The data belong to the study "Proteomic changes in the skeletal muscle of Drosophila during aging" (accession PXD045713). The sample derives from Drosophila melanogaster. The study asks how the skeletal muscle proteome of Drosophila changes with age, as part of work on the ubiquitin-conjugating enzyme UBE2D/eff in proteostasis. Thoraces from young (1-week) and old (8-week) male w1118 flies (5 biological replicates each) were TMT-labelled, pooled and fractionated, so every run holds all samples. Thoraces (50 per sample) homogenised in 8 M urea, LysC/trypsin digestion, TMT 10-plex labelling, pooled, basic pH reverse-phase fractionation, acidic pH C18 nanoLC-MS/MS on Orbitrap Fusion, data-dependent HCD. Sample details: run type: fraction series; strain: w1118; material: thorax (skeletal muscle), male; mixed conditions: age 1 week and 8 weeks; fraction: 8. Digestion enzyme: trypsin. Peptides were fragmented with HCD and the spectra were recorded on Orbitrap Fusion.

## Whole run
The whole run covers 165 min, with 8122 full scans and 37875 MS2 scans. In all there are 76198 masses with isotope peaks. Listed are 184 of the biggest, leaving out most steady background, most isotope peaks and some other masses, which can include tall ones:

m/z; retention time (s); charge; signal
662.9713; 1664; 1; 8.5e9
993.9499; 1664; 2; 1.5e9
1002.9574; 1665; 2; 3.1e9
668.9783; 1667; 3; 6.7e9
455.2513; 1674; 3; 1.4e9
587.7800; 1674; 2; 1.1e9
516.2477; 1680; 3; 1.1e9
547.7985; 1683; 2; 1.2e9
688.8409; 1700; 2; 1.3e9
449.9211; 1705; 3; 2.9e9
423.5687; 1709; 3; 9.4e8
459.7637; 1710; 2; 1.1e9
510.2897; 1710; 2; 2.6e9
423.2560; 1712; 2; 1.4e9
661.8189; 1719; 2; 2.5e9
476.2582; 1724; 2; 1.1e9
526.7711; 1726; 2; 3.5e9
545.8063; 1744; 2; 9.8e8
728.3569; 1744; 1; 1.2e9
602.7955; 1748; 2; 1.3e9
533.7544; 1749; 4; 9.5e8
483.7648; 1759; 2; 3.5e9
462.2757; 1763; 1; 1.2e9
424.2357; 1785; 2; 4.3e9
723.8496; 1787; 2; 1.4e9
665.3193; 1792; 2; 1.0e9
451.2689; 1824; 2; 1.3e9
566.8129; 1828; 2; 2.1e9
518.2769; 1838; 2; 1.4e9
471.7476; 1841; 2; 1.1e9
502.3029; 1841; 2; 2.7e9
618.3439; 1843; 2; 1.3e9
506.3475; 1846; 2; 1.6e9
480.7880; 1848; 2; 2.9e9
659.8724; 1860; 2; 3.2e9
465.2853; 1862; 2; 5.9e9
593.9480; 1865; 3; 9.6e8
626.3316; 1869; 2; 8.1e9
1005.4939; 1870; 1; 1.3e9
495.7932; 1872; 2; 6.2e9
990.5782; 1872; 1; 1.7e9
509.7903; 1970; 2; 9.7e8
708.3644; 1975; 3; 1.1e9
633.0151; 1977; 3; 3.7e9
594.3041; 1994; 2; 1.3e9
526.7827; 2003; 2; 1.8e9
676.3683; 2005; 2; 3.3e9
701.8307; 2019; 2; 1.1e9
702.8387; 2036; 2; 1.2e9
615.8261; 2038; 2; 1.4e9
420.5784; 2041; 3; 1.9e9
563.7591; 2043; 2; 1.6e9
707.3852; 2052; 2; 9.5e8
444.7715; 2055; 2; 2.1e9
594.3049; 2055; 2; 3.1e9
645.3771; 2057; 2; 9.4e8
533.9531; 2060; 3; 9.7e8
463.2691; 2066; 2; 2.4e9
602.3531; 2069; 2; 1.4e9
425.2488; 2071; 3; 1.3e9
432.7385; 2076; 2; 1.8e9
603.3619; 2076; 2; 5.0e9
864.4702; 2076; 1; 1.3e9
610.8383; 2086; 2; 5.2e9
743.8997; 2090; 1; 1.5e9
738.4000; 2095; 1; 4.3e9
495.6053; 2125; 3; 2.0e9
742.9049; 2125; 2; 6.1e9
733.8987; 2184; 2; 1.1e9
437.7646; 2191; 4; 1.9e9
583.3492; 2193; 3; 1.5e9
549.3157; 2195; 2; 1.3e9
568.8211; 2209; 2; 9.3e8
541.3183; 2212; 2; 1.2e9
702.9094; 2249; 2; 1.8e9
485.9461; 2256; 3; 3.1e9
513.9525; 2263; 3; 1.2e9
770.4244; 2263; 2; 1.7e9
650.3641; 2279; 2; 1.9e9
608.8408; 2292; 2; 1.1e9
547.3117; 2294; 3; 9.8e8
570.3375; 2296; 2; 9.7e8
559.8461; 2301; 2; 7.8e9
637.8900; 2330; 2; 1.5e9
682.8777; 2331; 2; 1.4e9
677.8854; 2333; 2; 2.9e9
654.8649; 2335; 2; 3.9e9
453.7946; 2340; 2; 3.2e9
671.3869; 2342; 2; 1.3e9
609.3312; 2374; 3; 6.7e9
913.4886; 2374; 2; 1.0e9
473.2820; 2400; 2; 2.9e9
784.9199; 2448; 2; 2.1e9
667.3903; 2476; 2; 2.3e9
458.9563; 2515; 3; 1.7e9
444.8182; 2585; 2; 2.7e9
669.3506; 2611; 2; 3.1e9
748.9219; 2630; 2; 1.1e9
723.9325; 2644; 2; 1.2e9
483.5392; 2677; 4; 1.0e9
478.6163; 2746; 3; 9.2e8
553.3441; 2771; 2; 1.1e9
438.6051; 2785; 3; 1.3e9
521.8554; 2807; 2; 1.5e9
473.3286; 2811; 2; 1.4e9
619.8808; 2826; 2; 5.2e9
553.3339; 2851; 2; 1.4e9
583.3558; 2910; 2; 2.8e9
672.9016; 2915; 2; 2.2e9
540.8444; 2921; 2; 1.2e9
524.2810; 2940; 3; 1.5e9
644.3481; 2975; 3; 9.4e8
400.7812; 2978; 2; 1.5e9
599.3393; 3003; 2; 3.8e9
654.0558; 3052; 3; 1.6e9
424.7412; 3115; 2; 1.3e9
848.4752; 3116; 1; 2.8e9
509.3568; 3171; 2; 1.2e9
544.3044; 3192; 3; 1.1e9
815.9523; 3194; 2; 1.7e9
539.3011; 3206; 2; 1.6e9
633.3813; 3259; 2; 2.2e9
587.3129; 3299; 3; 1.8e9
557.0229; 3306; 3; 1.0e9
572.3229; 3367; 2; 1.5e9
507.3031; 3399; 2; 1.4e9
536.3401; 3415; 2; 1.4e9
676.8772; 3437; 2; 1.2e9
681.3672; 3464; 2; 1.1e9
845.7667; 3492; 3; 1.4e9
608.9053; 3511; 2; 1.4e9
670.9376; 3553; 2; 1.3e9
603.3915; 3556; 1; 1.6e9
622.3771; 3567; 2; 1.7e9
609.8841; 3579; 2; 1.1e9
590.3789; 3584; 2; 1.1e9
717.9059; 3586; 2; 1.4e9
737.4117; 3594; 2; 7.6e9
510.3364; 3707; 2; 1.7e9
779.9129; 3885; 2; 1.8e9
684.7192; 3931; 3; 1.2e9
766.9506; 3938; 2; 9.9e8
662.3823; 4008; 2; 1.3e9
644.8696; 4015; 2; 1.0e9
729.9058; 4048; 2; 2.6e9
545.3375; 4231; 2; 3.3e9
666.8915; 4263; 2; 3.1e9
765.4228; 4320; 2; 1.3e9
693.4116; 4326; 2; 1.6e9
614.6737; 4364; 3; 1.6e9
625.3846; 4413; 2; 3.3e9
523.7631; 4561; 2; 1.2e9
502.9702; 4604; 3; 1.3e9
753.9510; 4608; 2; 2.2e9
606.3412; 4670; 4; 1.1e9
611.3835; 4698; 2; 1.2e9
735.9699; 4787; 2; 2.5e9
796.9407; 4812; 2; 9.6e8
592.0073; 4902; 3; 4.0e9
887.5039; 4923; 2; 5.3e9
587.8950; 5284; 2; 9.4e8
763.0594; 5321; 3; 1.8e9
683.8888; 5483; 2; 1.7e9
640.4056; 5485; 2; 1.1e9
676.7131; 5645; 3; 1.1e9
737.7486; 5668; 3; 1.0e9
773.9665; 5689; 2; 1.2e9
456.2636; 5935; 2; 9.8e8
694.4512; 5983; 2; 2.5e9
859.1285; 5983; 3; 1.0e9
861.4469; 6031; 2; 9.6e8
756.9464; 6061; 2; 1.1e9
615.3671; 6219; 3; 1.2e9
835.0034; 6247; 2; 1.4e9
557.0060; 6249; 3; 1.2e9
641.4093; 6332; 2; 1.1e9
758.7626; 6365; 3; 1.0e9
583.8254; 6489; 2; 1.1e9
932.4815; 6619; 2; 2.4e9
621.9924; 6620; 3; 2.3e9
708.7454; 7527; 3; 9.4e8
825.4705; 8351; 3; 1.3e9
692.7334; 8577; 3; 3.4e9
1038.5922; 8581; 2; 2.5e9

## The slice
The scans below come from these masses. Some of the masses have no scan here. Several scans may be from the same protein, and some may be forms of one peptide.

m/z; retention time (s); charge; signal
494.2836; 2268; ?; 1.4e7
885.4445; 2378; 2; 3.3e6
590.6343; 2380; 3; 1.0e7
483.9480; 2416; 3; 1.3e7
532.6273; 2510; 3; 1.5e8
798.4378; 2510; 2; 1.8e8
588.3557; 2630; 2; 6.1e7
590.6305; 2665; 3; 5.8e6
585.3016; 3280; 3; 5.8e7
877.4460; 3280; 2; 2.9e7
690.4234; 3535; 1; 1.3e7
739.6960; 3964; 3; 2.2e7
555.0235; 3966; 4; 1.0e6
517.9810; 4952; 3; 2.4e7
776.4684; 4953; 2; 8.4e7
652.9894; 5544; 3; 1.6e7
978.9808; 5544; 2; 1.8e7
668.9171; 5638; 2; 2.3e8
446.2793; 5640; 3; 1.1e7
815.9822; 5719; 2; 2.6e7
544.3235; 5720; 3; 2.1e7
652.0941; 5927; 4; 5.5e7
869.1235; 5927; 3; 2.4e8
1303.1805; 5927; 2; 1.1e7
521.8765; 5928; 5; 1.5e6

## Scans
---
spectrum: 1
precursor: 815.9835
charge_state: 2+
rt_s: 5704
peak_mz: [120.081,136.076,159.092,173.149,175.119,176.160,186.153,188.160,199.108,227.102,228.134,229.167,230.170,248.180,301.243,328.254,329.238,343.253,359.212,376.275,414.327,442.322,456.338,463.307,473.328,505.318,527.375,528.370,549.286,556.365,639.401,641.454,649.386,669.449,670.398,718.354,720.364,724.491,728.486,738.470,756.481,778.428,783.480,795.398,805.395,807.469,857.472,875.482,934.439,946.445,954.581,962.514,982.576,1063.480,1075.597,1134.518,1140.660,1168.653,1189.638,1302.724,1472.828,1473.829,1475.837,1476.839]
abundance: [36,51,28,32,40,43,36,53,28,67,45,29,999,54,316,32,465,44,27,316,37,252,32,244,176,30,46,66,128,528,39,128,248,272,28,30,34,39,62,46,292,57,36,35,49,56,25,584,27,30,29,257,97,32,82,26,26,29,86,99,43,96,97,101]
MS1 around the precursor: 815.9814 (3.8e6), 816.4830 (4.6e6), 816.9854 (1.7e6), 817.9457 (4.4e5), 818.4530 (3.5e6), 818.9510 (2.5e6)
Rank 1: [+229.1629]-VLNLSPEWSK[+229.1629]
Match probability: 0.99
Other candidates: none
Protein: Fasciclin-3 (Fas3, P15278)
Ion assignments:
ion	m/z
y1	376.275
y2	463.307
y3	649.386
y4	778.428
y5	875.482
y6	962.514
y7	1075.597
y8	1189.638
y9	1302.724
b1	329.238
b2	442.322
b3	556.365
b4	669.449
b5	756.481
b7	982.576
b8	1168.653
y5-H2O	857.472
b5-H2O	738.470
a1	301.243
a2	414.327
a3	528.370
a4	641.454
a5	728.486
a7	954.581
a8	1140.660
parent-NH3^2	807.469
int PE-CO	199.108
int PE	227.102
int LN	228.134
immonium W	159.092
tag ion	230.170

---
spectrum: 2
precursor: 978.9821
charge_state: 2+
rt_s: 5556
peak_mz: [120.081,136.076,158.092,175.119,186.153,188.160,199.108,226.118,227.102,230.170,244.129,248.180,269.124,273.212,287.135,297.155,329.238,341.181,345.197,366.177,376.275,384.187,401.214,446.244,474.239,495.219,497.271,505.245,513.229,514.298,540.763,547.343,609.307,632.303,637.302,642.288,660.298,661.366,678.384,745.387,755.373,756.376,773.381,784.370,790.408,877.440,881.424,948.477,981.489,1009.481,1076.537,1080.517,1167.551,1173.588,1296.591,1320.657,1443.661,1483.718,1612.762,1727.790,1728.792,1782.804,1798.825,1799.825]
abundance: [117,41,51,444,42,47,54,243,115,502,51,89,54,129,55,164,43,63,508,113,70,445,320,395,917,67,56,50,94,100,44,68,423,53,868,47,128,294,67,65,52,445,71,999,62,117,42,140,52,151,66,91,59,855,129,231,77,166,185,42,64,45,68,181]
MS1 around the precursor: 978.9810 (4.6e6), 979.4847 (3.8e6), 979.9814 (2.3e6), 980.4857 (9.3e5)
Rank 1: [+229.1629]-DEYFPQASEFLPER
Match probability: 0.99
Other candidates: none
Protein: Probable cytochrome P450 12a4, mitochondrial (Cyp12a4, Q9VE00)
Ion assignments:
ion	m/z
y1	175.119
y3	401.214
y4	514.298
y5	661.366
y6	790.408
y7	877.440
y8	948.477
y9	1076.537
y10	1173.588
y11	1320.657
y12	1483.718
y13	1612.762
b1	345.197
b2	474.239
b3	637.302
b4	784.370
b5	881.424
b6	1009.481
b7	1080.517
b8	1167.551
b9	1296.591
b10	1443.661
y1-NH3	158.092
y2-NH3	287.135
y3-NH3	384.187
y4-NH3	497.271
y6-NH3	773.381
a2	446.244
a3	609.307
a4	756.376
a6	981.489
int PE-CO	199.108
int PQ	226.118
int PE	227.102
int PQA	297.155
int PQASE	513.229
int PQASEF	660.298
immonium F	120.081
immonium Y	136.076
tag ion	230.170

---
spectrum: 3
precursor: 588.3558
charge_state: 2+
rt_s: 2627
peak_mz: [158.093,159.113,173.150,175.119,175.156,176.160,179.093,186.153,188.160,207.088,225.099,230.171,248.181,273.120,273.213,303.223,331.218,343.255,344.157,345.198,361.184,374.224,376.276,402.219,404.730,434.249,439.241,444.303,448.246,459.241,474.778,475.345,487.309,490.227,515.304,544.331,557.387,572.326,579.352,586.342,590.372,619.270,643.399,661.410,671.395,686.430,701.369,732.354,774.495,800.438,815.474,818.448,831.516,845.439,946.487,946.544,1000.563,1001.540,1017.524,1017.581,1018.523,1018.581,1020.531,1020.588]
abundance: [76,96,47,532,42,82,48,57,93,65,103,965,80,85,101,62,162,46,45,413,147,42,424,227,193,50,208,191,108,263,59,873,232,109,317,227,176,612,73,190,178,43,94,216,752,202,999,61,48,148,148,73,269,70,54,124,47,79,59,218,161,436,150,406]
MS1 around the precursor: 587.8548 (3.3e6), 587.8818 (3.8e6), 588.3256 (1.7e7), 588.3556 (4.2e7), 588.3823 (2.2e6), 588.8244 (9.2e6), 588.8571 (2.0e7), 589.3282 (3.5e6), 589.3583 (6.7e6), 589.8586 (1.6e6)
Rank 1: [+229.1629]-DGLADVK[+229.1629]
Match probability: 0.99
Other candidates: none
Protein: GH08630p (Ktl, Q9VDH3)
Ion assignments:
ion	m/z
y1	376.276
y2	475.345
y3	590.372
y4	661.410
y5	774.495
y6	831.516
b1	345.198
b2	402.219
b3	515.304
b4	586.342
b5	701.369
b6	800.438
y4-H2O	643.399
a2	374.224
a3	487.309
parent-H2O^2	579.352
tag ion	230.171

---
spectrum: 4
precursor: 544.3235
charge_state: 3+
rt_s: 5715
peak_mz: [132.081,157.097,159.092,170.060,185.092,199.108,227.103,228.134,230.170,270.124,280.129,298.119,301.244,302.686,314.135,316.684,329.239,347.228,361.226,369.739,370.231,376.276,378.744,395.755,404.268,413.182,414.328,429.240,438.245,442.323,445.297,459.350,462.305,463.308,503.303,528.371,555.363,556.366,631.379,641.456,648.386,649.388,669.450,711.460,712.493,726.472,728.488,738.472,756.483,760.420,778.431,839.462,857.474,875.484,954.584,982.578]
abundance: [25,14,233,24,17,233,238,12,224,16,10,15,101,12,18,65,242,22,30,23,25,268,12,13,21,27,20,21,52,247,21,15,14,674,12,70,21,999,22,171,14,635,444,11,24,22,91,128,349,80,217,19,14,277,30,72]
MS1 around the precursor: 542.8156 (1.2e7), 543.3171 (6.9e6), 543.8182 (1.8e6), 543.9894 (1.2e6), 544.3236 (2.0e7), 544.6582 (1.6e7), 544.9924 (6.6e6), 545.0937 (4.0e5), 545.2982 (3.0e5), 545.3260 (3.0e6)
Same neutral mass as scan 1, in a different charge state and at about the same time. The peaks in common include that scan's b4, b5, b7, y1, y2, y3, y4 and y5.
Rank 1: [+229.1629]-VLNLSPEWSK[+229.1629]
Match probability: 0.99
Other candidates: none
Protein: Fasciclin-3 (Fas3, P15278)
Ion assignments:
ion	m/z
y1	376.276
y2	463.308
y3	649.388
y4	778.431
y5	875.484
y5^2	438.245
b1	329.239
b2	442.323
b3	556.366
b4	669.450
b5	756.483
b7	982.578
y2-H2O	445.297
y3-H2O	631.379
y3-NH3^2	316.684
y4-H2O	760.420
y5-H2O	857.474
y5-H2O^2	429.240
b5-H2O	738.472
a1	301.244
a2	414.328
a3	528.371
a4	641.456
a5	728.488
a7	954.584
int SP-CO	157.097
int SP	185.092
int PE-CO	199.108
int PE	227.103
int LN	228.134
int SPE	314.135
int PEW	413.182
immonium W	159.092
tag ion	230.170

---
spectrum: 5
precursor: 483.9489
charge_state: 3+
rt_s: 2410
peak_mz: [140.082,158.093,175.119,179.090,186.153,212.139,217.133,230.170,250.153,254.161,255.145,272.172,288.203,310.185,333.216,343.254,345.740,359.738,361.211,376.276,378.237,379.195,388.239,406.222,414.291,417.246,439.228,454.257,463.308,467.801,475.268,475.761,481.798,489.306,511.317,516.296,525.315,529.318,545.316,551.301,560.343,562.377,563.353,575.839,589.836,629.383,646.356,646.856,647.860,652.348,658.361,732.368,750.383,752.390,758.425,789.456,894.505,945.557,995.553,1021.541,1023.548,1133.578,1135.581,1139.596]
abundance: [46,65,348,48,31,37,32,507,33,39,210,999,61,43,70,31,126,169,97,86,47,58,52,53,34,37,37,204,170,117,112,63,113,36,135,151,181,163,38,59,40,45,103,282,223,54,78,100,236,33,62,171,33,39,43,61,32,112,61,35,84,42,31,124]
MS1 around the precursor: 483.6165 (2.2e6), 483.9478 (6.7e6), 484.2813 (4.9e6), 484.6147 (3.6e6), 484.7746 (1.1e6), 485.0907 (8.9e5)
Rank 1: [+229.1629]-MK[+229.1629]PFSEPR
Match probability: 0.99
Other candidates: none
Protein: Spectrin alpha chain (alpha-Spec, P13395)
Ion assignments:
ion	m/z
y1	175.119
y2	272.172
y6	732.368
y7^2	545.316
b1	361.211
b2^2	359.738
b4^2	481.798
b5^2	525.315
b6^2	589.836
y1-NH3	158.093
y2-H2O	254.161
y2-NH3	255.145
b4-NH3	945.557
a1	333.216
tag ion	230.170
Probably co-isolated: [+229.1629]-SAQLEEVSK[+229.1629] (3+), giving y1 376.276, b2 388.239, y2 463.308, b3 516.296, y3 562.377, b4 629.383, b5 758.425

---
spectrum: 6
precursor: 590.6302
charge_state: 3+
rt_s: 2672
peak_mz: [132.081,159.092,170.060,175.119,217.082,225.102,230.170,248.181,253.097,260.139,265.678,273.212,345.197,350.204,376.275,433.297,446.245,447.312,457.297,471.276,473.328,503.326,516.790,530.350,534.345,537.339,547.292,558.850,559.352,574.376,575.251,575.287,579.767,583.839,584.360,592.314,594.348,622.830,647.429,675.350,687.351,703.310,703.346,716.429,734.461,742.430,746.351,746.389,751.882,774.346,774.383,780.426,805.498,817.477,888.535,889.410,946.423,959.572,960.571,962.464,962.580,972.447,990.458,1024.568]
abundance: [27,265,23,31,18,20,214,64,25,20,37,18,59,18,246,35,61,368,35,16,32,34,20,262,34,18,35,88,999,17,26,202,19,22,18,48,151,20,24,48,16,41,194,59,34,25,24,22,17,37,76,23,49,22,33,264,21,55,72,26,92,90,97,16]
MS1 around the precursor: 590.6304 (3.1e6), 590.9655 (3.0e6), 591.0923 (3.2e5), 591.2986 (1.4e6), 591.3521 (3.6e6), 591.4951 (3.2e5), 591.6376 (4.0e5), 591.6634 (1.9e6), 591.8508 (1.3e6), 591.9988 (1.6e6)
Rank 1: [+229.1629]-DTEQADTWM[+15.9949]AK[+229.1629]
Match probability: 0.99
Other candidates: none
Protein: Spectrin alpha chain (alpha-Spec, P13395)
Ion assignments:
ion	m/z
y1	376.275
y2	447.312
y3	594.348
y4	780.426
b1	345.197
b2	446.245
b3	575.287
b4	703.346
b5	774.383
b6	889.410
b7	990.458
y3-CH4SO	530.350
y4-CH4SO	716.429
y5-CH4SO	817.477
b7-H2O	972.447
a3	547.292
a4	675.350
a5	746.389
a7	962.464
int DT	217.082
immonium W	159.092
tag ion	230.170

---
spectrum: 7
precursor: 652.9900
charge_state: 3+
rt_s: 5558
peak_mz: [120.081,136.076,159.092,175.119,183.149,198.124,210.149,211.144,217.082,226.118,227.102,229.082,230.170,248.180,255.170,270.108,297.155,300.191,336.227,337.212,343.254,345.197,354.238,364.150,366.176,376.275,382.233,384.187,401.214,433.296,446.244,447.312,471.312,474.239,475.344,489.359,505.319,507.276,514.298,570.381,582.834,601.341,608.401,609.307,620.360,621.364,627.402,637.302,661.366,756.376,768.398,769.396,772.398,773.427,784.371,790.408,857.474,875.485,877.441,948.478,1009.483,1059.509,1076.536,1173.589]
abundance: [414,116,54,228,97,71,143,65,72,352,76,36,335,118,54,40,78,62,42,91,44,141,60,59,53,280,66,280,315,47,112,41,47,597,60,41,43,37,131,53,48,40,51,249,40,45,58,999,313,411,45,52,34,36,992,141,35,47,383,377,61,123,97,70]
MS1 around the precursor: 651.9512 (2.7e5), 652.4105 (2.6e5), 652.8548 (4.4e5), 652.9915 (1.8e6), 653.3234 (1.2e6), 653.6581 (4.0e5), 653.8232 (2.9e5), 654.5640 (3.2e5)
Same neutral mass as scan 2, at another charge and at about the same time. The peaks in common include scan 2's y3, y4, y5, y6, y7, y8, y9 and y10.
Rank 1: [+229.1629]-DEYFPQASEFLPER
Match probability: 0.99
Other candidates: none
Protein: Probable cytochrome P450 12a4, mitochondrial (Cyp12a4, Q9VE00)
Ion assignments:
ion	m/z
y1	175.119
y3	401.214
y4	514.298
y5	661.366
y6	790.408
y7	877.441
y8	948.478
y9	1076.536
y10	1173.589
b1	345.197
b2	474.239
b3	637.302
b4	784.371
b6	1009.483
y3-NH3	384.187
y6-H2O	772.398
y9-NH3	1059.509
a2	446.244
a3	609.307
a4	756.376
int LP-CO	183.149
int PQ-CO	198.124
int LP	211.144
int SE	217.082
int PQ	226.118
int PE	227.102
int PQA	297.155
int SEF	364.150
immonium F	120.081
immonium Y	136.076
tag ion	230.170

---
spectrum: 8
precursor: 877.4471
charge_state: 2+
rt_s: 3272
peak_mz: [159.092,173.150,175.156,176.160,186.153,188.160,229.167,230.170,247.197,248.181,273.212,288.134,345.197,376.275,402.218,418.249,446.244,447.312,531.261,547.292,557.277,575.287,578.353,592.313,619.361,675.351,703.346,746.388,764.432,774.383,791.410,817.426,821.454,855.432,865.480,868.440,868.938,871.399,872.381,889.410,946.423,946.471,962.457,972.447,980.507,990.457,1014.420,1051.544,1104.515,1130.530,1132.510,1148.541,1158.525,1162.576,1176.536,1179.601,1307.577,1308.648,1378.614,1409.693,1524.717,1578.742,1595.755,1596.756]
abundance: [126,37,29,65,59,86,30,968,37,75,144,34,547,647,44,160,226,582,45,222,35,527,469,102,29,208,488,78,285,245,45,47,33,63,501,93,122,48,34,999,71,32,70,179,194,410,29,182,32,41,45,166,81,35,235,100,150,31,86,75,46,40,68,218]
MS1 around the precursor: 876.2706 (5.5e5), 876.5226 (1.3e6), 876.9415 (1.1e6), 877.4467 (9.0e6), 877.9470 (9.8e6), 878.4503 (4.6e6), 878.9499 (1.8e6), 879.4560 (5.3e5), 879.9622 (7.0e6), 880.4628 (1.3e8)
Compared with scan 6, the neutral mass is about 15.99 Da lighter. Recurring here: that scan's b2, b3, b4, b5, b6, b7, y1 and y2. Moved by the same mass: that scan's y3 to 578.353, y4 to 764.432.
Rank 1: [+229.1629]-DTEQADTWMAK[+229.1629]
Match probability: 0.99
Other candidates: none
Protein: Spectrin alpha chain (alpha-Spec, P13395)
Ion assignments:
ion	m/z
y1	376.275
y2	447.312
y3	578.353
y4	764.432
y5	865.480
y6	980.507
y7	1051.544
y8	1179.601
y9	1308.648
y10	1409.693
b1	345.197
b2	446.244
b3	575.287
b4	703.346
b5	774.383
b6	889.410
b7	990.457
b8	1176.536
b9	1307.577
b10	1378.614
y8-NH3	1162.576
b3-H2O	557.277
b6-H2O	871.399
b6-NH3	872.381
b7-H2O	972.447
b8-H2O	1158.525
a2	418.249
a3	547.292
a4	675.351
a5	746.388
a7	962.457
a8	1148.541
parent-H2O^2	868.440
parent-NH3^2	868.938
int TW	288.134
immonium W	159.092
tag ion	230.170

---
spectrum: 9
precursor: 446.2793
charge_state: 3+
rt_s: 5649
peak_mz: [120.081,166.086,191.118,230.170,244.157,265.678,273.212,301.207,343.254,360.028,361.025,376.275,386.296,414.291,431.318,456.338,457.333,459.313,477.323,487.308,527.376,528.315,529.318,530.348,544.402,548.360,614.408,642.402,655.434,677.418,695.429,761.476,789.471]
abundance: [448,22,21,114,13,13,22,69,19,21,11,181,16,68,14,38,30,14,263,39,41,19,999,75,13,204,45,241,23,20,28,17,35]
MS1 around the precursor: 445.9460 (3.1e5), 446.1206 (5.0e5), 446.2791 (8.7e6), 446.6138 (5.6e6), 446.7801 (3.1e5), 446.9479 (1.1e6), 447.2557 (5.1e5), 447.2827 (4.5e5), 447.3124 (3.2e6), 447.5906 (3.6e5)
Rank 1: [+229.1629]-ALDIFATK[+229.1629]
Match probability: 0.99
Other candidates: none
Protein: Spectrin alpha chain (alpha-Spec, P13395)
Ion assignments:
ion	m/z
y1	376.275
y2	477.323
y3	548.360
y4	695.429
b1	301.207
b2	414.291
b3	529.318
b4	642.402
b5	789.471
y2-H2O	459.313
y3-H2O	530.348
y3-H2O^2	265.678
y4-H2O	677.418
a1	273.212
a2	386.296
a4	614.408
a5	761.476
immonium F	120.081
tag ion	230.170

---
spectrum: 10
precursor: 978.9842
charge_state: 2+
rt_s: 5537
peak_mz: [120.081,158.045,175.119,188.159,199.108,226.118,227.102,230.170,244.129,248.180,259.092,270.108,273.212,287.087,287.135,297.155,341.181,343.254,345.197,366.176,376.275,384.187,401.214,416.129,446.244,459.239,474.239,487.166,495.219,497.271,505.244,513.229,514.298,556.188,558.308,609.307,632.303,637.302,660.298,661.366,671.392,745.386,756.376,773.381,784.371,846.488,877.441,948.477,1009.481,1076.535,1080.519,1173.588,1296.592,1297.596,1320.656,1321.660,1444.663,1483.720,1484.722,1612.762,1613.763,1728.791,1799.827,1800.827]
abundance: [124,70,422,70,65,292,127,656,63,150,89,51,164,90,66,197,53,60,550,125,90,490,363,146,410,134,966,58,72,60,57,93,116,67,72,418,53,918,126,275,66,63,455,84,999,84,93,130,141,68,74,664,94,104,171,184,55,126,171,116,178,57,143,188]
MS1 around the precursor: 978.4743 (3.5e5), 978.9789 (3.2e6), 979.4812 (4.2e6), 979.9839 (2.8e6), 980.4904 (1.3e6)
The same precursor as scan 2 and at about the same time. Shared peaks include scan 2's y5, y7, y8, y9, y10, y11, y12 and y13.
Rank 1: [+229.1629]-DEYFPQASEFLPER
Match probability: 0.99
Other candidates: none
Protein: Probable cytochrome P450 12a4, mitochondrial (Cyp12a4, Q9VE00)
Ion assignments:
ion	m/z
y1	175.119
y3	401.214
y4	514.298
y5	661.366
y7	877.441
y8	948.477
y9	1076.535
y10	1173.588
y11	1320.656
y12	1483.720
y13	1612.762
b1	345.197
b2	474.239
b3	637.302
b4	784.371
b6	1009.481
b7	1080.519
b9	1296.592
y2-NH3	287.135
y3-NH3	384.187
y4-NH3	497.271
y6-NH3	773.381
a2	446.244
a3	609.307
a4	756.376
int PE-CO	199.108
int PQ	226.118
int PE	227.102
int PQA	297.155
int PQASE	513.229
int PQASEF	660.298
immonium F	120.081
tag ion	230.170
b9 isotope	1297.596
y11 isotope	1321.660
y12 isotope	1484.722
y13 isotope	1613.763

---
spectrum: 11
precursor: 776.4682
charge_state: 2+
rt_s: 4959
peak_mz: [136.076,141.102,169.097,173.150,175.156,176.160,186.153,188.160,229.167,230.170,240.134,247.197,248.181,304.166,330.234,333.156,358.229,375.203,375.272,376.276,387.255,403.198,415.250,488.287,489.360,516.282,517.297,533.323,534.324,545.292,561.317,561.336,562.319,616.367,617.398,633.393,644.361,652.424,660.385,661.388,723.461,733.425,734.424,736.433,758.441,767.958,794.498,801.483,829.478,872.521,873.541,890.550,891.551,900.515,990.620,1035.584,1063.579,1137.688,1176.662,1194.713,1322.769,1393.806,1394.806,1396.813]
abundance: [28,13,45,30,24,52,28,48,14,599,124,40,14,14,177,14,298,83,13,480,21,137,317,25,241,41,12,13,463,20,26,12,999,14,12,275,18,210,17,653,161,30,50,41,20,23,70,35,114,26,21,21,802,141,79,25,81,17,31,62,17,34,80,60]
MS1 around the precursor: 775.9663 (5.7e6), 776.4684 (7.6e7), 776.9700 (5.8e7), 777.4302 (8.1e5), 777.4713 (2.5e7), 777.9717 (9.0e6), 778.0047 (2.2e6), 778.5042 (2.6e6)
Rank 1: [+229.1629]-QGFVPAAYIK[+229.1629]
Match probability: 0.99
Other candidates: none
Protein: Spectrin alpha chain (alpha-Spec, P13395)
Ion assignments:
ion	m/z
y1	376.276
y2	489.360
y3	652.424
y4	723.461
y5	794.498
y6	891.551
y7	990.620
y8	1137.688
y9	1194.713
b1	358.229
b2	415.250
b3	562.319
b4	661.388
b5	758.441
b6	829.478
b7	900.515
b8	1063.579
b9	1176.662
b3-NH3	545.292
b4-NH3	644.361
a1	330.234
a2	387.255
a3	534.324
a4	633.393
a6	801.483
a7	872.521
a8	1035.584
parent-NH3^2	767.958
int PA-CO	141.102
int PA	169.097
int PAA	240.134
int GFV	304.166
int PAAY	403.198
int PAAYI	516.282
immonium Y	136.076
tag ion	230.170

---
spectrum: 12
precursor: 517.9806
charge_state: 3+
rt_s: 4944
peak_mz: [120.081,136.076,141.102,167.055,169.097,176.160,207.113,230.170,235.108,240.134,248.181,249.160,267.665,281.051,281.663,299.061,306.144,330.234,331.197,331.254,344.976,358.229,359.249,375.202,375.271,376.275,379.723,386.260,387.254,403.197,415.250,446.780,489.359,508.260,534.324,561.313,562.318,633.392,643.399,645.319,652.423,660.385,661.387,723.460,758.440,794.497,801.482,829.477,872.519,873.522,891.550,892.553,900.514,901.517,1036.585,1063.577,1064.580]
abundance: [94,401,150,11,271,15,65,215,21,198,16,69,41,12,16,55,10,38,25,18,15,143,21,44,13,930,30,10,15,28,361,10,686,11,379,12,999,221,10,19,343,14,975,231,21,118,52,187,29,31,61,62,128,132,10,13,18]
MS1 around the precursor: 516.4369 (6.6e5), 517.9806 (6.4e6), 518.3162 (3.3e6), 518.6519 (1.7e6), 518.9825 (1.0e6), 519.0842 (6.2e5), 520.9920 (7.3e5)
Same neutral mass as scan 11, in a different charge state and at about the same time. Recurring here: scan 11's b7, b8, y1, y2, y3, y4, y5 and y6.
Rank 1: [+229.1629]-QGFVPAAYIK[+229.1629]
Match probability: 0.99
Other candidates: none
Protein: Spectrin alpha chain (alpha-Spec, P13395)
Ion assignments:
ion	m/z
y1	376.275
y2	489.359
y3	652.423
y4	723.460
y5	794.497
y6	891.550
b1	358.229
b2	415.250
b3	562.318
b4	661.387
b5	758.440
b6	829.477
b7	900.514
b8	1063.577
y1-NH3	359.249
a1	330.234
a2	387.254
a3	534.324
a4	633.392
a6	801.482
a7	872.519
int PA-CO	141.102
int PA	169.097
int AY-CO	207.113
int AY	235.108
int PAA	240.134
int AAY	306.144
int PAAY	403.197
immonium F	120.081
immonium Y	136.076
tag ion	230.170
a7 isotope	873.522
y6 isotope	892.553
b7 isotope	901.517

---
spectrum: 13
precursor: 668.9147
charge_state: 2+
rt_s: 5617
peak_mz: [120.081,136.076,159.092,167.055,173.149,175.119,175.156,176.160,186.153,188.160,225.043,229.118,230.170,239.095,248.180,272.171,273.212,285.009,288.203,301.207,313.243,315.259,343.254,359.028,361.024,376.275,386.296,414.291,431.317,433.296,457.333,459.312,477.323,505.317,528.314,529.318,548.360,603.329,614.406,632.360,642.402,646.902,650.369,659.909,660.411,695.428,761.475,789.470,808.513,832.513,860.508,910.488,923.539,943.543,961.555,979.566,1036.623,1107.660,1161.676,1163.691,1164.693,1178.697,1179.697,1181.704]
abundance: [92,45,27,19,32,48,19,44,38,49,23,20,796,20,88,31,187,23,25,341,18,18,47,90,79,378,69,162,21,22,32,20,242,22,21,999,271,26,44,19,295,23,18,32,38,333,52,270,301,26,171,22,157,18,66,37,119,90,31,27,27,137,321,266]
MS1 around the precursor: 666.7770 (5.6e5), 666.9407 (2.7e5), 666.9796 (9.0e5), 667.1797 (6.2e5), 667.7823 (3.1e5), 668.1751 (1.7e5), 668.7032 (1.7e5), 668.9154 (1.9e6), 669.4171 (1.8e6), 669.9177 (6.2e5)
Same neutral mass as scan 9, in a different charge state. Recurring here: that scan's b2, b3, b4, b5, y1, y2, y3 and y4.
Rank 1: [+229.1629]-ALDIFATK[+229.1629]
Match probability: 0.99
Other candidates: none
Protein: Spectrin alpha chain (alpha-Spec, P13395)
Ion assignments:
ion	m/z
y1	376.275
y2	477.323
y3	548.360
y4	695.428
y5	808.513
y6	923.539
y7	1036.623
b1	301.207
b2	414.291
b3	529.318
b4	642.402
b5	789.470
b6	860.508
b7	961.555
y2-H2O	459.312
b7-H2O	943.543
a1	273.212
a2	386.296
a4	614.406
a5	761.475
a6	832.513
parent-H2O^2	659.909
int LD	229.118
immonium F	120.081
tag ion	230.170
parent-H2O^2 isotope	660.411

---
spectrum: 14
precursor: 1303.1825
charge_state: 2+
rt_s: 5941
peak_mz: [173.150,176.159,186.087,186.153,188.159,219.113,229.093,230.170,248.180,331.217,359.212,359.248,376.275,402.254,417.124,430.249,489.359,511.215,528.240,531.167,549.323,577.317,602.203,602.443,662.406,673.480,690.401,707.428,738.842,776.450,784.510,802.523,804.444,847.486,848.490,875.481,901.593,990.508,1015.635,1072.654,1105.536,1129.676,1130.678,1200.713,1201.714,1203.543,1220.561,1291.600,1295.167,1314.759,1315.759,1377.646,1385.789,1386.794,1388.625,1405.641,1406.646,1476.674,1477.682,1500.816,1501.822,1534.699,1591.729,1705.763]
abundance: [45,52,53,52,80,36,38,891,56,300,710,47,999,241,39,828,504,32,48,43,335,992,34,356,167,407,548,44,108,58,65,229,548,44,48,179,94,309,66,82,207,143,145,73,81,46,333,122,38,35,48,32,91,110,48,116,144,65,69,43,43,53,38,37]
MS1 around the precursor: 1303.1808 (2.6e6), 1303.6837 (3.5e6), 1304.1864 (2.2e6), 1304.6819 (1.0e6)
Rank 1: [+229.1629]-EAFLNADDDANAGGNVEALIK[+229.1629]
Match probability: 0.99
Other candidates: none
Protein: Spectrin alpha chain (alpha-Spec, P13395)
Ion assignments:
ion	m/z
y1	376.275
y2	489.359
y3	602.443
y4	673.480
y5	802.523
y6	901.593
y7	1015.635
y8	1072.654
y9	1129.676
y10	1200.713
y11	1314.759
y12	1385.789
y13	1500.816
b1	359.212
b2	430.249
b3	577.317
b4	690.401
b5	804.444
b6	875.481
b7	990.508
b8	1105.536
b9	1220.561
b10	1291.600
b11	1405.641
b12	1476.674
y1-NH3	359.248
y5-H2O	784.510
b9-NH3	1203.543
b11-NH3	1388.625
a1	331.217
a2	402.254
a3	549.323
a4	662.406
a5	776.450
a6	847.486
a11	1377.646
int NA	186.087
int AF	219.113
int GGN	229.093
int ADDD	417.124
tag ion	230.170
y9 isotope	1130.678
y10 isotope	1201.714
y11 isotope	1315.759
y12 isotope	1386.794
b11 isotope	1406.646
b12 isotope	1477.682
y13 isotope	1501.822

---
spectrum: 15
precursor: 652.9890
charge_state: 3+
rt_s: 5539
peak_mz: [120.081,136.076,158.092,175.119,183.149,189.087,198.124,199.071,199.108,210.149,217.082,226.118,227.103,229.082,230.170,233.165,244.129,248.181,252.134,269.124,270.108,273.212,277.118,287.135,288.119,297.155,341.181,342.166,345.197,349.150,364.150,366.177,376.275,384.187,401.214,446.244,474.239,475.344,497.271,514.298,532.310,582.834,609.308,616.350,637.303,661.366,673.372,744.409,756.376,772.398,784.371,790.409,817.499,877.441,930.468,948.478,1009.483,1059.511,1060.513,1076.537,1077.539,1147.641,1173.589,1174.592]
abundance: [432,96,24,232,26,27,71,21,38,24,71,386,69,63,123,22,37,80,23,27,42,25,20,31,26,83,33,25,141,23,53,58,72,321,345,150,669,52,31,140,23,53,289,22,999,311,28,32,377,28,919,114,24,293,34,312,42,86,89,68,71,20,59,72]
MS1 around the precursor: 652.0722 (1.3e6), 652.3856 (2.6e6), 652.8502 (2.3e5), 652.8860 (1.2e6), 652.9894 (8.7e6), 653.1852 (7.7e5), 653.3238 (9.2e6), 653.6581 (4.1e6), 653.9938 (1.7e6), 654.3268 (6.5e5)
Same precursor as scan 7 and at about the same time. Recurring here: that scan's y3, y4, y5, y6, y7, y8, y9 and y10.
Rank 1: [+229.1629]-DEYFPQASEFLPER
Match probability: 0.99
Other candidates: none
Protein: Probable cytochrome P450 12a4, mitochondrial (Cyp12a4, Q9VE00)
Ion assignments:
ion	m/z
y1	175.119
y3	401.214
y4	514.298
y5	661.366
y6	790.409
y7	877.441
y8	948.478
y9	1076.537
y10	1173.589
b1	345.197
b2	474.239
b3	637.303
b4	784.371
b6	1009.483
y1-NH3	158.092
y2-NH3	287.135
y3-NH3	384.187
y4-NH3	497.271
y6-H2O	772.398
y8-H2O	930.468
y9-NH3	1059.511
a2	446.244
a3	609.308
a4	756.376
int SE-CO	189.087
int PQ-CO	198.124
int SE-H2O	199.071
int PE-CO	199.108
int SE	217.082
int PQ	226.118
int PE	227.103
int ASE-H2O	270.108
int EF	277.118
int ASE	288.119
int PQA	297.155
int SEF	364.150
immonium F	120.081
immonium Y	136.076
tag ion	230.170
y9-NH3 isotope	1060.513
y9 isotope	1077.539
y10 isotope	1174.592

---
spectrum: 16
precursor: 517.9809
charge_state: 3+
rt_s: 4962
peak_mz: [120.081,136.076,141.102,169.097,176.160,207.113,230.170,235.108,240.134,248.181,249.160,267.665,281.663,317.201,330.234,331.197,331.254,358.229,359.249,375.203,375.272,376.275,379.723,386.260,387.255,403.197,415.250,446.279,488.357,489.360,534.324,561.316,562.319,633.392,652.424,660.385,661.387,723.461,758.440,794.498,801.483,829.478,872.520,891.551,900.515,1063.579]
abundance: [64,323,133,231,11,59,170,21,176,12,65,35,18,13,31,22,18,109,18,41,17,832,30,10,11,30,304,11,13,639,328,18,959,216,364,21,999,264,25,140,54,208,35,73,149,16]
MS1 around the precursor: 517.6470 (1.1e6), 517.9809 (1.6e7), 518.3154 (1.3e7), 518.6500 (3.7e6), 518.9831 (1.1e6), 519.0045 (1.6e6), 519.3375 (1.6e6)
The same precursor as scan 12 and at about the same time. Recurring here: scan 12's b7, b8, y1, y2, y3, y4, y5 and y6.
Rank 1: [+229.1629]-QGFVPAAYIK[+229.1629]
Match probability: 0.99
Other candidates: none
Protein: Spectrin alpha chain (alpha-Spec, P13395)
Ion assignments:
ion	m/z
y1	376.275
y2	489.360
y3	652.424
y4	723.461
y5	794.498
y6	891.551
y6^2	446.279
b1	358.229
b2	415.250
b3	562.319
b4	661.387
b5	758.440
b6	829.478
b7	900.515
b8	1063.579
y1-NH3	359.249
a1	330.234
a2	387.255
a3	534.324
a4	633.392
a6	801.483
a7	872.520
int PA-CO	141.102
int PA	169.097
int AY-CO	207.113
int AY	235.108
int PAA	240.134
int PAAY	403.197
immonium F	120.081
immonium Y	136.076
tag ion	230.170

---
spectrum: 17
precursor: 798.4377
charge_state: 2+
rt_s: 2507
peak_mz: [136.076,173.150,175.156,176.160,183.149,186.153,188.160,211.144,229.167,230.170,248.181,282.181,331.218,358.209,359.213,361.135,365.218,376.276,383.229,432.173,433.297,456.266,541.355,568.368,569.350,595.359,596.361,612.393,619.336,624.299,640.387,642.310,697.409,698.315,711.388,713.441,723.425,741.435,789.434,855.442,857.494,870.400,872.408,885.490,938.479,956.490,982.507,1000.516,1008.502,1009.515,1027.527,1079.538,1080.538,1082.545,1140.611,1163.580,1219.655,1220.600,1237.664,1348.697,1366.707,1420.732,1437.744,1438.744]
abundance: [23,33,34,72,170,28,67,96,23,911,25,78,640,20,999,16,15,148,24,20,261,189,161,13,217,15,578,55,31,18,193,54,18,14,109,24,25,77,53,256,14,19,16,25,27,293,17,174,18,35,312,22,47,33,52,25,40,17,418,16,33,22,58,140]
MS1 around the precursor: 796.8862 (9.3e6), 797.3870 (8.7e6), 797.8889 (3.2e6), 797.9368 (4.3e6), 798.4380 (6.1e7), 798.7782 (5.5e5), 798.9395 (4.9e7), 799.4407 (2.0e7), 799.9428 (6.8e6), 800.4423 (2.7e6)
Rank 1: [+229.1629]-EPIATGSDYGK[+229.1629]
Match probability: 0.99
Other candidates: none
Protein: Spectrin alpha chain (alpha-Spec, P13395)
Ion assignments:
ion	m/z
y1	376.276
y2	433.297
y3	596.361
y4	711.388
y6	855.442
y7	956.490
y8	1027.527
y9	1140.611
y10	1237.664
y10^2	619.336
b1	359.213
b2	456.266
b3	569.350
b4	640.387
b5	741.435
b7	885.490
b8	1000.516
b9	1163.580
b10	1220.600
y7-H2O	938.479
y8-H2O	1009.515
y10-H2O	1219.655
b5-H2O	723.425
b8-H2O	982.507
a1	331.218
a3	541.355
a4	612.393
a5	713.441
a7	857.494
parent-H2O^2	789.434
int PI-CO	183.149
int PI	211.144
int PIA	282.181
int TGSD	361.135
int PIAT	383.229
immonium Y	136.076
tag ion	230.170

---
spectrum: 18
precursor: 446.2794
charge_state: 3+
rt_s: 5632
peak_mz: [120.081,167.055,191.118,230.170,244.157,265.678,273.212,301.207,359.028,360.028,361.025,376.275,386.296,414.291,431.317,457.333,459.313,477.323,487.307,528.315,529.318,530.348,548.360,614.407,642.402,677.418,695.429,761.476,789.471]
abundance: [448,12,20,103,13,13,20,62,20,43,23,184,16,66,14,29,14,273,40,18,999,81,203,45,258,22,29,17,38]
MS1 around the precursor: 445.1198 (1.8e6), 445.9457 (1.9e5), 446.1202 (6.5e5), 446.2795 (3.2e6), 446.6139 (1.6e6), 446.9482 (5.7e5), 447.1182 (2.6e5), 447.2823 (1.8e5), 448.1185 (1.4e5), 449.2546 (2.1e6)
The same precursor as scan 9 and at about the same time. Recurring here: that scan's b2, b3, b4, b5, y1, y2, y3 and y4.
Rank 1: [+229.1629]-ALDIFATK[+229.1629]
Match probability: 0.99
Other candidates: none
Protein: Spectrin alpha chain (alpha-Spec, P13395)
Ion assignments:
ion	m/z
y1	376.275
y2	477.323
y3	548.360
y4	695.429
b1	301.207
b2	414.291
b3	529.318
b4	642.402
b5	789.471
y2-H2O	459.313
y3-H2O	530.348
y3-H2O^2	265.678
y4-H2O	677.418
a1	273.212
a2	386.296
a4	614.407
a5	761.476
immonium F	120.081
tag ion	230.170

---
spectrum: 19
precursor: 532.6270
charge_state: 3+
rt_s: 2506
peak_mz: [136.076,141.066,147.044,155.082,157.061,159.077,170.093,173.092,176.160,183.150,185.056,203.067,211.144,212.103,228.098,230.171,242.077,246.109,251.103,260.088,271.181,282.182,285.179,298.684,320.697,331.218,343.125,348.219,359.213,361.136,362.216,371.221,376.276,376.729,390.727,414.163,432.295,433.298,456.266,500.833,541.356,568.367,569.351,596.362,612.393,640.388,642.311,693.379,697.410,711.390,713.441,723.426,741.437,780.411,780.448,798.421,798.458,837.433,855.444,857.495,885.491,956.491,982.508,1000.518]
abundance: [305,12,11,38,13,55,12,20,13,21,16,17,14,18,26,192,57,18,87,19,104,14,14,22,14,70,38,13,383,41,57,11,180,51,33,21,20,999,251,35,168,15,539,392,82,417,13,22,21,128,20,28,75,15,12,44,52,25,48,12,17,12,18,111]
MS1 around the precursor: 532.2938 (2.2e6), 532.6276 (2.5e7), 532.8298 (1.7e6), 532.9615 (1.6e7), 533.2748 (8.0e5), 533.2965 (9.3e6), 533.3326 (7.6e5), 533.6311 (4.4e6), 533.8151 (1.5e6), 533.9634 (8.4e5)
The same neutral mass as scan 17, in a different charge state and at about the same time. Shared peaks include scan 17's b7, b8, y1, y2, y3, y4, y6 and y7.
Rank 1: [+229.1629]-EPIATGSDYGK[+229.1629]
Match probability: 0.99
Other candidates: none
Protein: Spectrin alpha chain (alpha-Spec, P13395)
Ion assignments:
ion	m/z
y1	376.276
y2	433.298
y3	596.362
y3^2	298.684
y4	711.390
y5	798.421
y6	855.444
y7	956.491
b1	359.213
b2	456.266
b3	569.351
b4	640.388
b5	741.437
b6	798.458
b7	885.491
b8	1000.518
y4-H2O	693.379
y5-H2O	780.411
y6-H2O	837.433
b5-H2O	723.426
b6-H2O	780.448
b8-H2O	982.508
a1	331.218
a3	541.356
a4	612.393
a5	713.441
a7	857.495
int TG-H2O	141.066
int AT-H2O	155.082
int TG	159.077
int AT	173.092
int PI-CO	183.150
int SD-H2O	185.056
int SD	203.067
int PI	211.144
int TGS-H2O	228.098
int GSD-H2O	242.077
int TGS	246.109
int GSD	260.088
int PIA	282.182
int TGSD	361.136
immonium Y	136.076
tag ion	230.171

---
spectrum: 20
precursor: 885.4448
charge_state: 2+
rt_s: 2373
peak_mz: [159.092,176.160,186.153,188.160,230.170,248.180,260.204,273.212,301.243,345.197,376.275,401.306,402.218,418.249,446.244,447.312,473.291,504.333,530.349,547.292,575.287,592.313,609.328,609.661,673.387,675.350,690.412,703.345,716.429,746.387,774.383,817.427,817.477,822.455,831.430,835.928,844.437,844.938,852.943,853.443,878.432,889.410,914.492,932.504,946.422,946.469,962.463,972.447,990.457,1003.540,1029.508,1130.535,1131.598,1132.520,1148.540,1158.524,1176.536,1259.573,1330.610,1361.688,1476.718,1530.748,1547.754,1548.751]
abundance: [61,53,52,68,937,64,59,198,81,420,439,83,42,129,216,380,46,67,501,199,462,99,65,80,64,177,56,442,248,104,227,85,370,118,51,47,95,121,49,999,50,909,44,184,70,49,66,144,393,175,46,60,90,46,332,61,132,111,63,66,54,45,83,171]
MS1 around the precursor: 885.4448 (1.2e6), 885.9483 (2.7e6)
Same neutral mass as scan 6, in a different charge state, but 5 min earlier. Recurring here: that scan's b2, b3, b4, b5, b6, b7, y1 and y2.
Rank 1: [+229.1629]-DTEQADTWM[+15.9949]AK[+229.1629]
Match probability: 0.99
Other candidates: none
Protein: Spectrin alpha chain (alpha-Spec, P13395)
Ion assignments:
ion	m/z
y1	376.275
y2	447.312
b1	345.197
b2	446.244
b3	575.287
b4	703.345
b5	774.383
b6	889.410
b7	990.457
b8	1176.536
y3-CH4SO	530.349
y4-CH4SO	716.429
y5-CH4SO	817.477
y6-CH4SO	932.504
y7-CH4SO	1003.540
y8-CH4SO	1131.598
y10-CH4SO	1361.688
b7-H2O	972.447
b8-H2O	1158.524
b9-CH4SO	1259.573
b10-CH4SO	1330.610
a2	418.249
a3	547.292
a4	675.350
a5	746.387
a7	962.463
a8	1148.540
parent-CH4SO^2	853.443
immonium W	159.092
tag ion	230.170

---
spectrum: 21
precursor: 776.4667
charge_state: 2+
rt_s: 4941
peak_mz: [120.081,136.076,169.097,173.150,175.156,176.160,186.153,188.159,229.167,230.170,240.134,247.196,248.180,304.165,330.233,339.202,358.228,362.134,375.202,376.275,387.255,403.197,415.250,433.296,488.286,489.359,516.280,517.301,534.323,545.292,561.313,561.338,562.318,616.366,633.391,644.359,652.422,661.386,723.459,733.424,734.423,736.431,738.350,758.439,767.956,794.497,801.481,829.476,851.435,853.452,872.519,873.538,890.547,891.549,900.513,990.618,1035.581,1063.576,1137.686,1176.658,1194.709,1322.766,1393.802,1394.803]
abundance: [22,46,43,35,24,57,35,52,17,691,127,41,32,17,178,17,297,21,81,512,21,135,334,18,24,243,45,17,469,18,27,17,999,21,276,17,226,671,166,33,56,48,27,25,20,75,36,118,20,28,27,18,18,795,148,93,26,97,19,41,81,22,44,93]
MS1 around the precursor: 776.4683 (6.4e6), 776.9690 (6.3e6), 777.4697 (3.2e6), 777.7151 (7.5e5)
Same neutral mass as scan 12, in a different charge state and at about the same time. Shared peaks include that scan's b7, b8, y1, y2, y3, y4, y5 and y6.
Rank 1: [+229.1629]-QGFVPAAYIK[+229.1629]
Match probability: 0.99
Other candidates: none
Protein: Spectrin alpha chain (alpha-Spec, P13395)
Ion assignments:
ion	m/z
y1	376.275
y2	489.359
y3	652.422
y4	723.459
y5	794.497
y6	891.549
y7	990.618
y8	1137.686
y9	1194.709
b1	358.228
b2	415.250
b3	562.318
b4	661.386
b5	758.439
b6	829.476
b7	900.513
b8	1063.576
b9	1176.658
b3-NH3	545.292
b4-NH3	644.359
a1	330.233
a2	387.255
a3	534.323
a4	633.391
a6	801.481
a7	872.519
a8	1035.581
parent-NH3^2	767.956
int PA	169.097
int PAA	240.134
int GFV	304.165
int VPAA	339.202
int PAAY	403.197
int PAAYI	516.280
immonium F	120.081
immonium Y	136.076
tag ion	230.170

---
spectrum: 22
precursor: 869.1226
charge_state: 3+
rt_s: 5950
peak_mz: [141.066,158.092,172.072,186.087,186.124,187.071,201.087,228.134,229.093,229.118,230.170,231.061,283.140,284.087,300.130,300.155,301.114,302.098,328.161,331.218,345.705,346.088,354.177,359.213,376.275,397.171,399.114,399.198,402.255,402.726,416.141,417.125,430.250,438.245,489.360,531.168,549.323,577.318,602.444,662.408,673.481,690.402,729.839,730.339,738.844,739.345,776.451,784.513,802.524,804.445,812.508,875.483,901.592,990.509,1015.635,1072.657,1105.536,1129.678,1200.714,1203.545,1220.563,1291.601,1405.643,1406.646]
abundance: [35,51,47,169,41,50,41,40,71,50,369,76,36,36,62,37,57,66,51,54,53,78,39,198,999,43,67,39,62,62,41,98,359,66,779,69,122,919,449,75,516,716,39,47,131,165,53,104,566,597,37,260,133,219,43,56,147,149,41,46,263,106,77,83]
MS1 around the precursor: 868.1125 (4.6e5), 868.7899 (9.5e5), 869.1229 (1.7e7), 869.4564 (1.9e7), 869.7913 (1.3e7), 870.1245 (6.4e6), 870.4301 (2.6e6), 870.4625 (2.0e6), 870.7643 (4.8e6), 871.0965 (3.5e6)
Same neutral mass as scan 14, at another charge and at about the same time. Shared peaks include that scan's y3, y4, y5, y6, y7, y8, y9 and y10.
Rank 1: [+229.1629]-EAFLNADDDANAGGNVEALIK[+229.1629]
Match probability: 0.99
Other candidates: none
Protein: Spectrin alpha chain (alpha-Spec, P13395)
Ion assignments:
ion	m/z
y1	376.275
y2	489.360
y3	602.444
y4	673.481
y5	802.524
y6	901.592
y7	1015.635
y8	1072.657
y9	1129.678
y10	1200.714
b1	359.213
b2	430.250
b3	577.318
b4	690.402
b5	804.445
b6	875.483
b7	990.509
b8	1105.536
b9	1220.563
b10	1291.601
b11	1405.643
y5-H2O	784.513
b9-NH3	1203.545
a1	331.218
a2	402.255
a3	549.323
a4	662.408
a5	776.451
int NA-CO	158.092
int GN	172.072
int NA	186.087
int AD	187.071
int EA	201.087
int LN	228.134
int GGN	229.093
int VE	229.118
int DD	231.061
int NAGG	300.130
int VEA	300.155
int NAD	301.114
int ADD	302.098
int GGNV	328.161
int DDD	346.088
int NADD	416.141
int ADDD	417.125
tag ion	230.170
b11 isotope	1406.646

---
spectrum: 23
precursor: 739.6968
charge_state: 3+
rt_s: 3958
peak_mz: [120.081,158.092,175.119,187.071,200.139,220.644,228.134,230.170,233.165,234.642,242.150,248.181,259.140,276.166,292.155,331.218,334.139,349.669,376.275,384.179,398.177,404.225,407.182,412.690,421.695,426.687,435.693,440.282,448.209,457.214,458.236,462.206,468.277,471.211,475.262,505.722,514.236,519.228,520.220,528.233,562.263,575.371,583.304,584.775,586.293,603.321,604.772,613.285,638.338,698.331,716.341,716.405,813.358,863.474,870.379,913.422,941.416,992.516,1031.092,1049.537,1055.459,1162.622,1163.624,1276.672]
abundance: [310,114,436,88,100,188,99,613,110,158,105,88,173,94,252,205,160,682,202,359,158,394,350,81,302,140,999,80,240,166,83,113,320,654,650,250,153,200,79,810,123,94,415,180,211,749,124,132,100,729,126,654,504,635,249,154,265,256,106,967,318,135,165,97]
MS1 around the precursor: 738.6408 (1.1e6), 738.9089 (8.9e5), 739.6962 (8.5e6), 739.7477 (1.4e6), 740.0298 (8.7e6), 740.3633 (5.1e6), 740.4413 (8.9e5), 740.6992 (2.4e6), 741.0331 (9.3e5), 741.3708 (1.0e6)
Rank 1: [+229.1629]-THDDDGANLGEFLQAGATR
Match probability: 0.99
Other candidates: none
Protein: Carboxypeptidase (anon-WO02059370.13, Q9VDT5)
Ion assignments:
ion	m/z
y1	175.119
y2	276.166
y4	404.225
y5	475.262
y6	603.321
y7	716.405
y8	863.474
y9	992.516
y10	1049.537
y11	1162.622
y12	1276.672
b1	331.218
b2	468.277
b2^2	234.642
b3	583.304
b3^2	292.155
b4	698.331
b4^2	349.669
b5	813.358
b5^2	407.182
b6	870.379
b6^2	435.693
b7	941.416
b7^2	471.211
b8	1055.459
b8^2	528.233
b9^2	584.775
b10^2	613.285
y1-NH3	158.092
y2-NH3	259.140
y5-NH3	458.236
y6-NH3	586.293
b5-H2O^2	398.177
b6-H2O^2	426.687
b7-H2O^2	462.206
b8-H2O^2	519.228
b10-NH3^2	604.772
a2	440.282
a7	913.422
int GE	187.071
int NL-CO	200.139
int NL	228.134
int LQ	242.150
int GEF	334.139
immonium F	120.081
tag ion	230.170
y11 isotope	1163.624

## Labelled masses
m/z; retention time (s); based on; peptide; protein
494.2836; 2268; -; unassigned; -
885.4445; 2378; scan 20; [+229.1629]-DTEQADTWM[+15.9949]AK[+229.1629]; alpha-Spec
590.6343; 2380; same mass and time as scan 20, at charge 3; [+229.1629]-DTEQADTWM[+15.9949]AK[+229.1629]; alpha-Spec
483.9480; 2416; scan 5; [+229.1629]-MK[+229.1629]PFSEPR; alpha-Spec
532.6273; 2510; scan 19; [+229.1629]-EPIATGSDYGK[+229.1629]; alpha-Spec
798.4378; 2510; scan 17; [+229.1629]-EPIATGSDYGK[+229.1629]; alpha-Spec
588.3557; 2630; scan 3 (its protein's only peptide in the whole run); [+229.1629]-DGLADVK[+229.1629]; Ktl (rests on one peptide)
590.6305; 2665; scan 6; [+229.1629]-DTEQADTWM[+15.9949]AK[+229.1629]; alpha-Spec
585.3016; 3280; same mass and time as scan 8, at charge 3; [+229.1629]-DTEQADTWMAK[+229.1629]; alpha-Spec
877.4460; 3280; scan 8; [+229.1629]-DTEQADTWMAK[+229.1629]; alpha-Spec
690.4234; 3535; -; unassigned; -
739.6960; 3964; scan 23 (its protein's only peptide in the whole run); [+229.1629]-THDDDGANLGEFLQAGATR; Carboxypeptidase (Q9VDT5) (rests on one peptide)
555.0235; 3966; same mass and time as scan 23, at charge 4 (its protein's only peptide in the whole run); [+229.1629]-THDDDGANLGEFLQAGATR; Carboxypeptidase (Q9VDT5) (rests on one peptide)
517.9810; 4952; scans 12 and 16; [+229.1629]-QGFVPAAYIK[+229.1629]; alpha-Spec
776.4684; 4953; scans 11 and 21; [+229.1629]-QGFVPAAYIK[+229.1629]; alpha-Spec
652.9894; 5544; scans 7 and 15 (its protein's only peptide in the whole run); [+229.1629]-DEYFPQASEFLPER; Cyp12a4 (rests on one peptide)
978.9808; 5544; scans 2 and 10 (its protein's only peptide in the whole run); [+229.1629]-DEYFPQASEFLPER; Cyp12a4 (rests on one peptide)
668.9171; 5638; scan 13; [+229.1629]-ALDIFATK[+229.1629]; alpha-Spec
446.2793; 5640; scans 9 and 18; [+229.1629]-ALDIFATK[+229.1629]; alpha-Spec
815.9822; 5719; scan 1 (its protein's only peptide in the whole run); [+229.1629]-VLNLSPEWSK[+229.1629]; Fas3 (rests on one peptide)
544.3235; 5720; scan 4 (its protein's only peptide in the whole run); [+229.1629]-VLNLSPEWSK[+229.1629]; Fas3 (rests on one peptide)
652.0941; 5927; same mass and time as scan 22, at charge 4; [+229.1629]-EAFLNADDDANAGGNVEALIK[+229.1629]; alpha-Spec
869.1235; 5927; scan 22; [+229.1629]-EAFLNADDDANAGGNVEALIK[+229.1629]; alpha-Spec
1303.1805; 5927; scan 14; [+229.1629]-EAFLNADDDANAGGNVEALIK[+229.1629]; alpha-Spec
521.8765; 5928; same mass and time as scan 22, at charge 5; [+229.1629]-EAFLNADDDANAGGNVEALIK[+229.1629]; alpha-Spec

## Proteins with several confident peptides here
- Scans 5, 6, 8, 9, 11, 12, 13, 14, 16, 17, 18, 19, 20, 21 and 22: 6 peptides of Spectrin alpha chain (alpha-Spec, P13395). These scans cover residues 478-488, 528-535, 913-923, 1016-1025, 1413-1433 and 2387-2394 of its 2415 residues.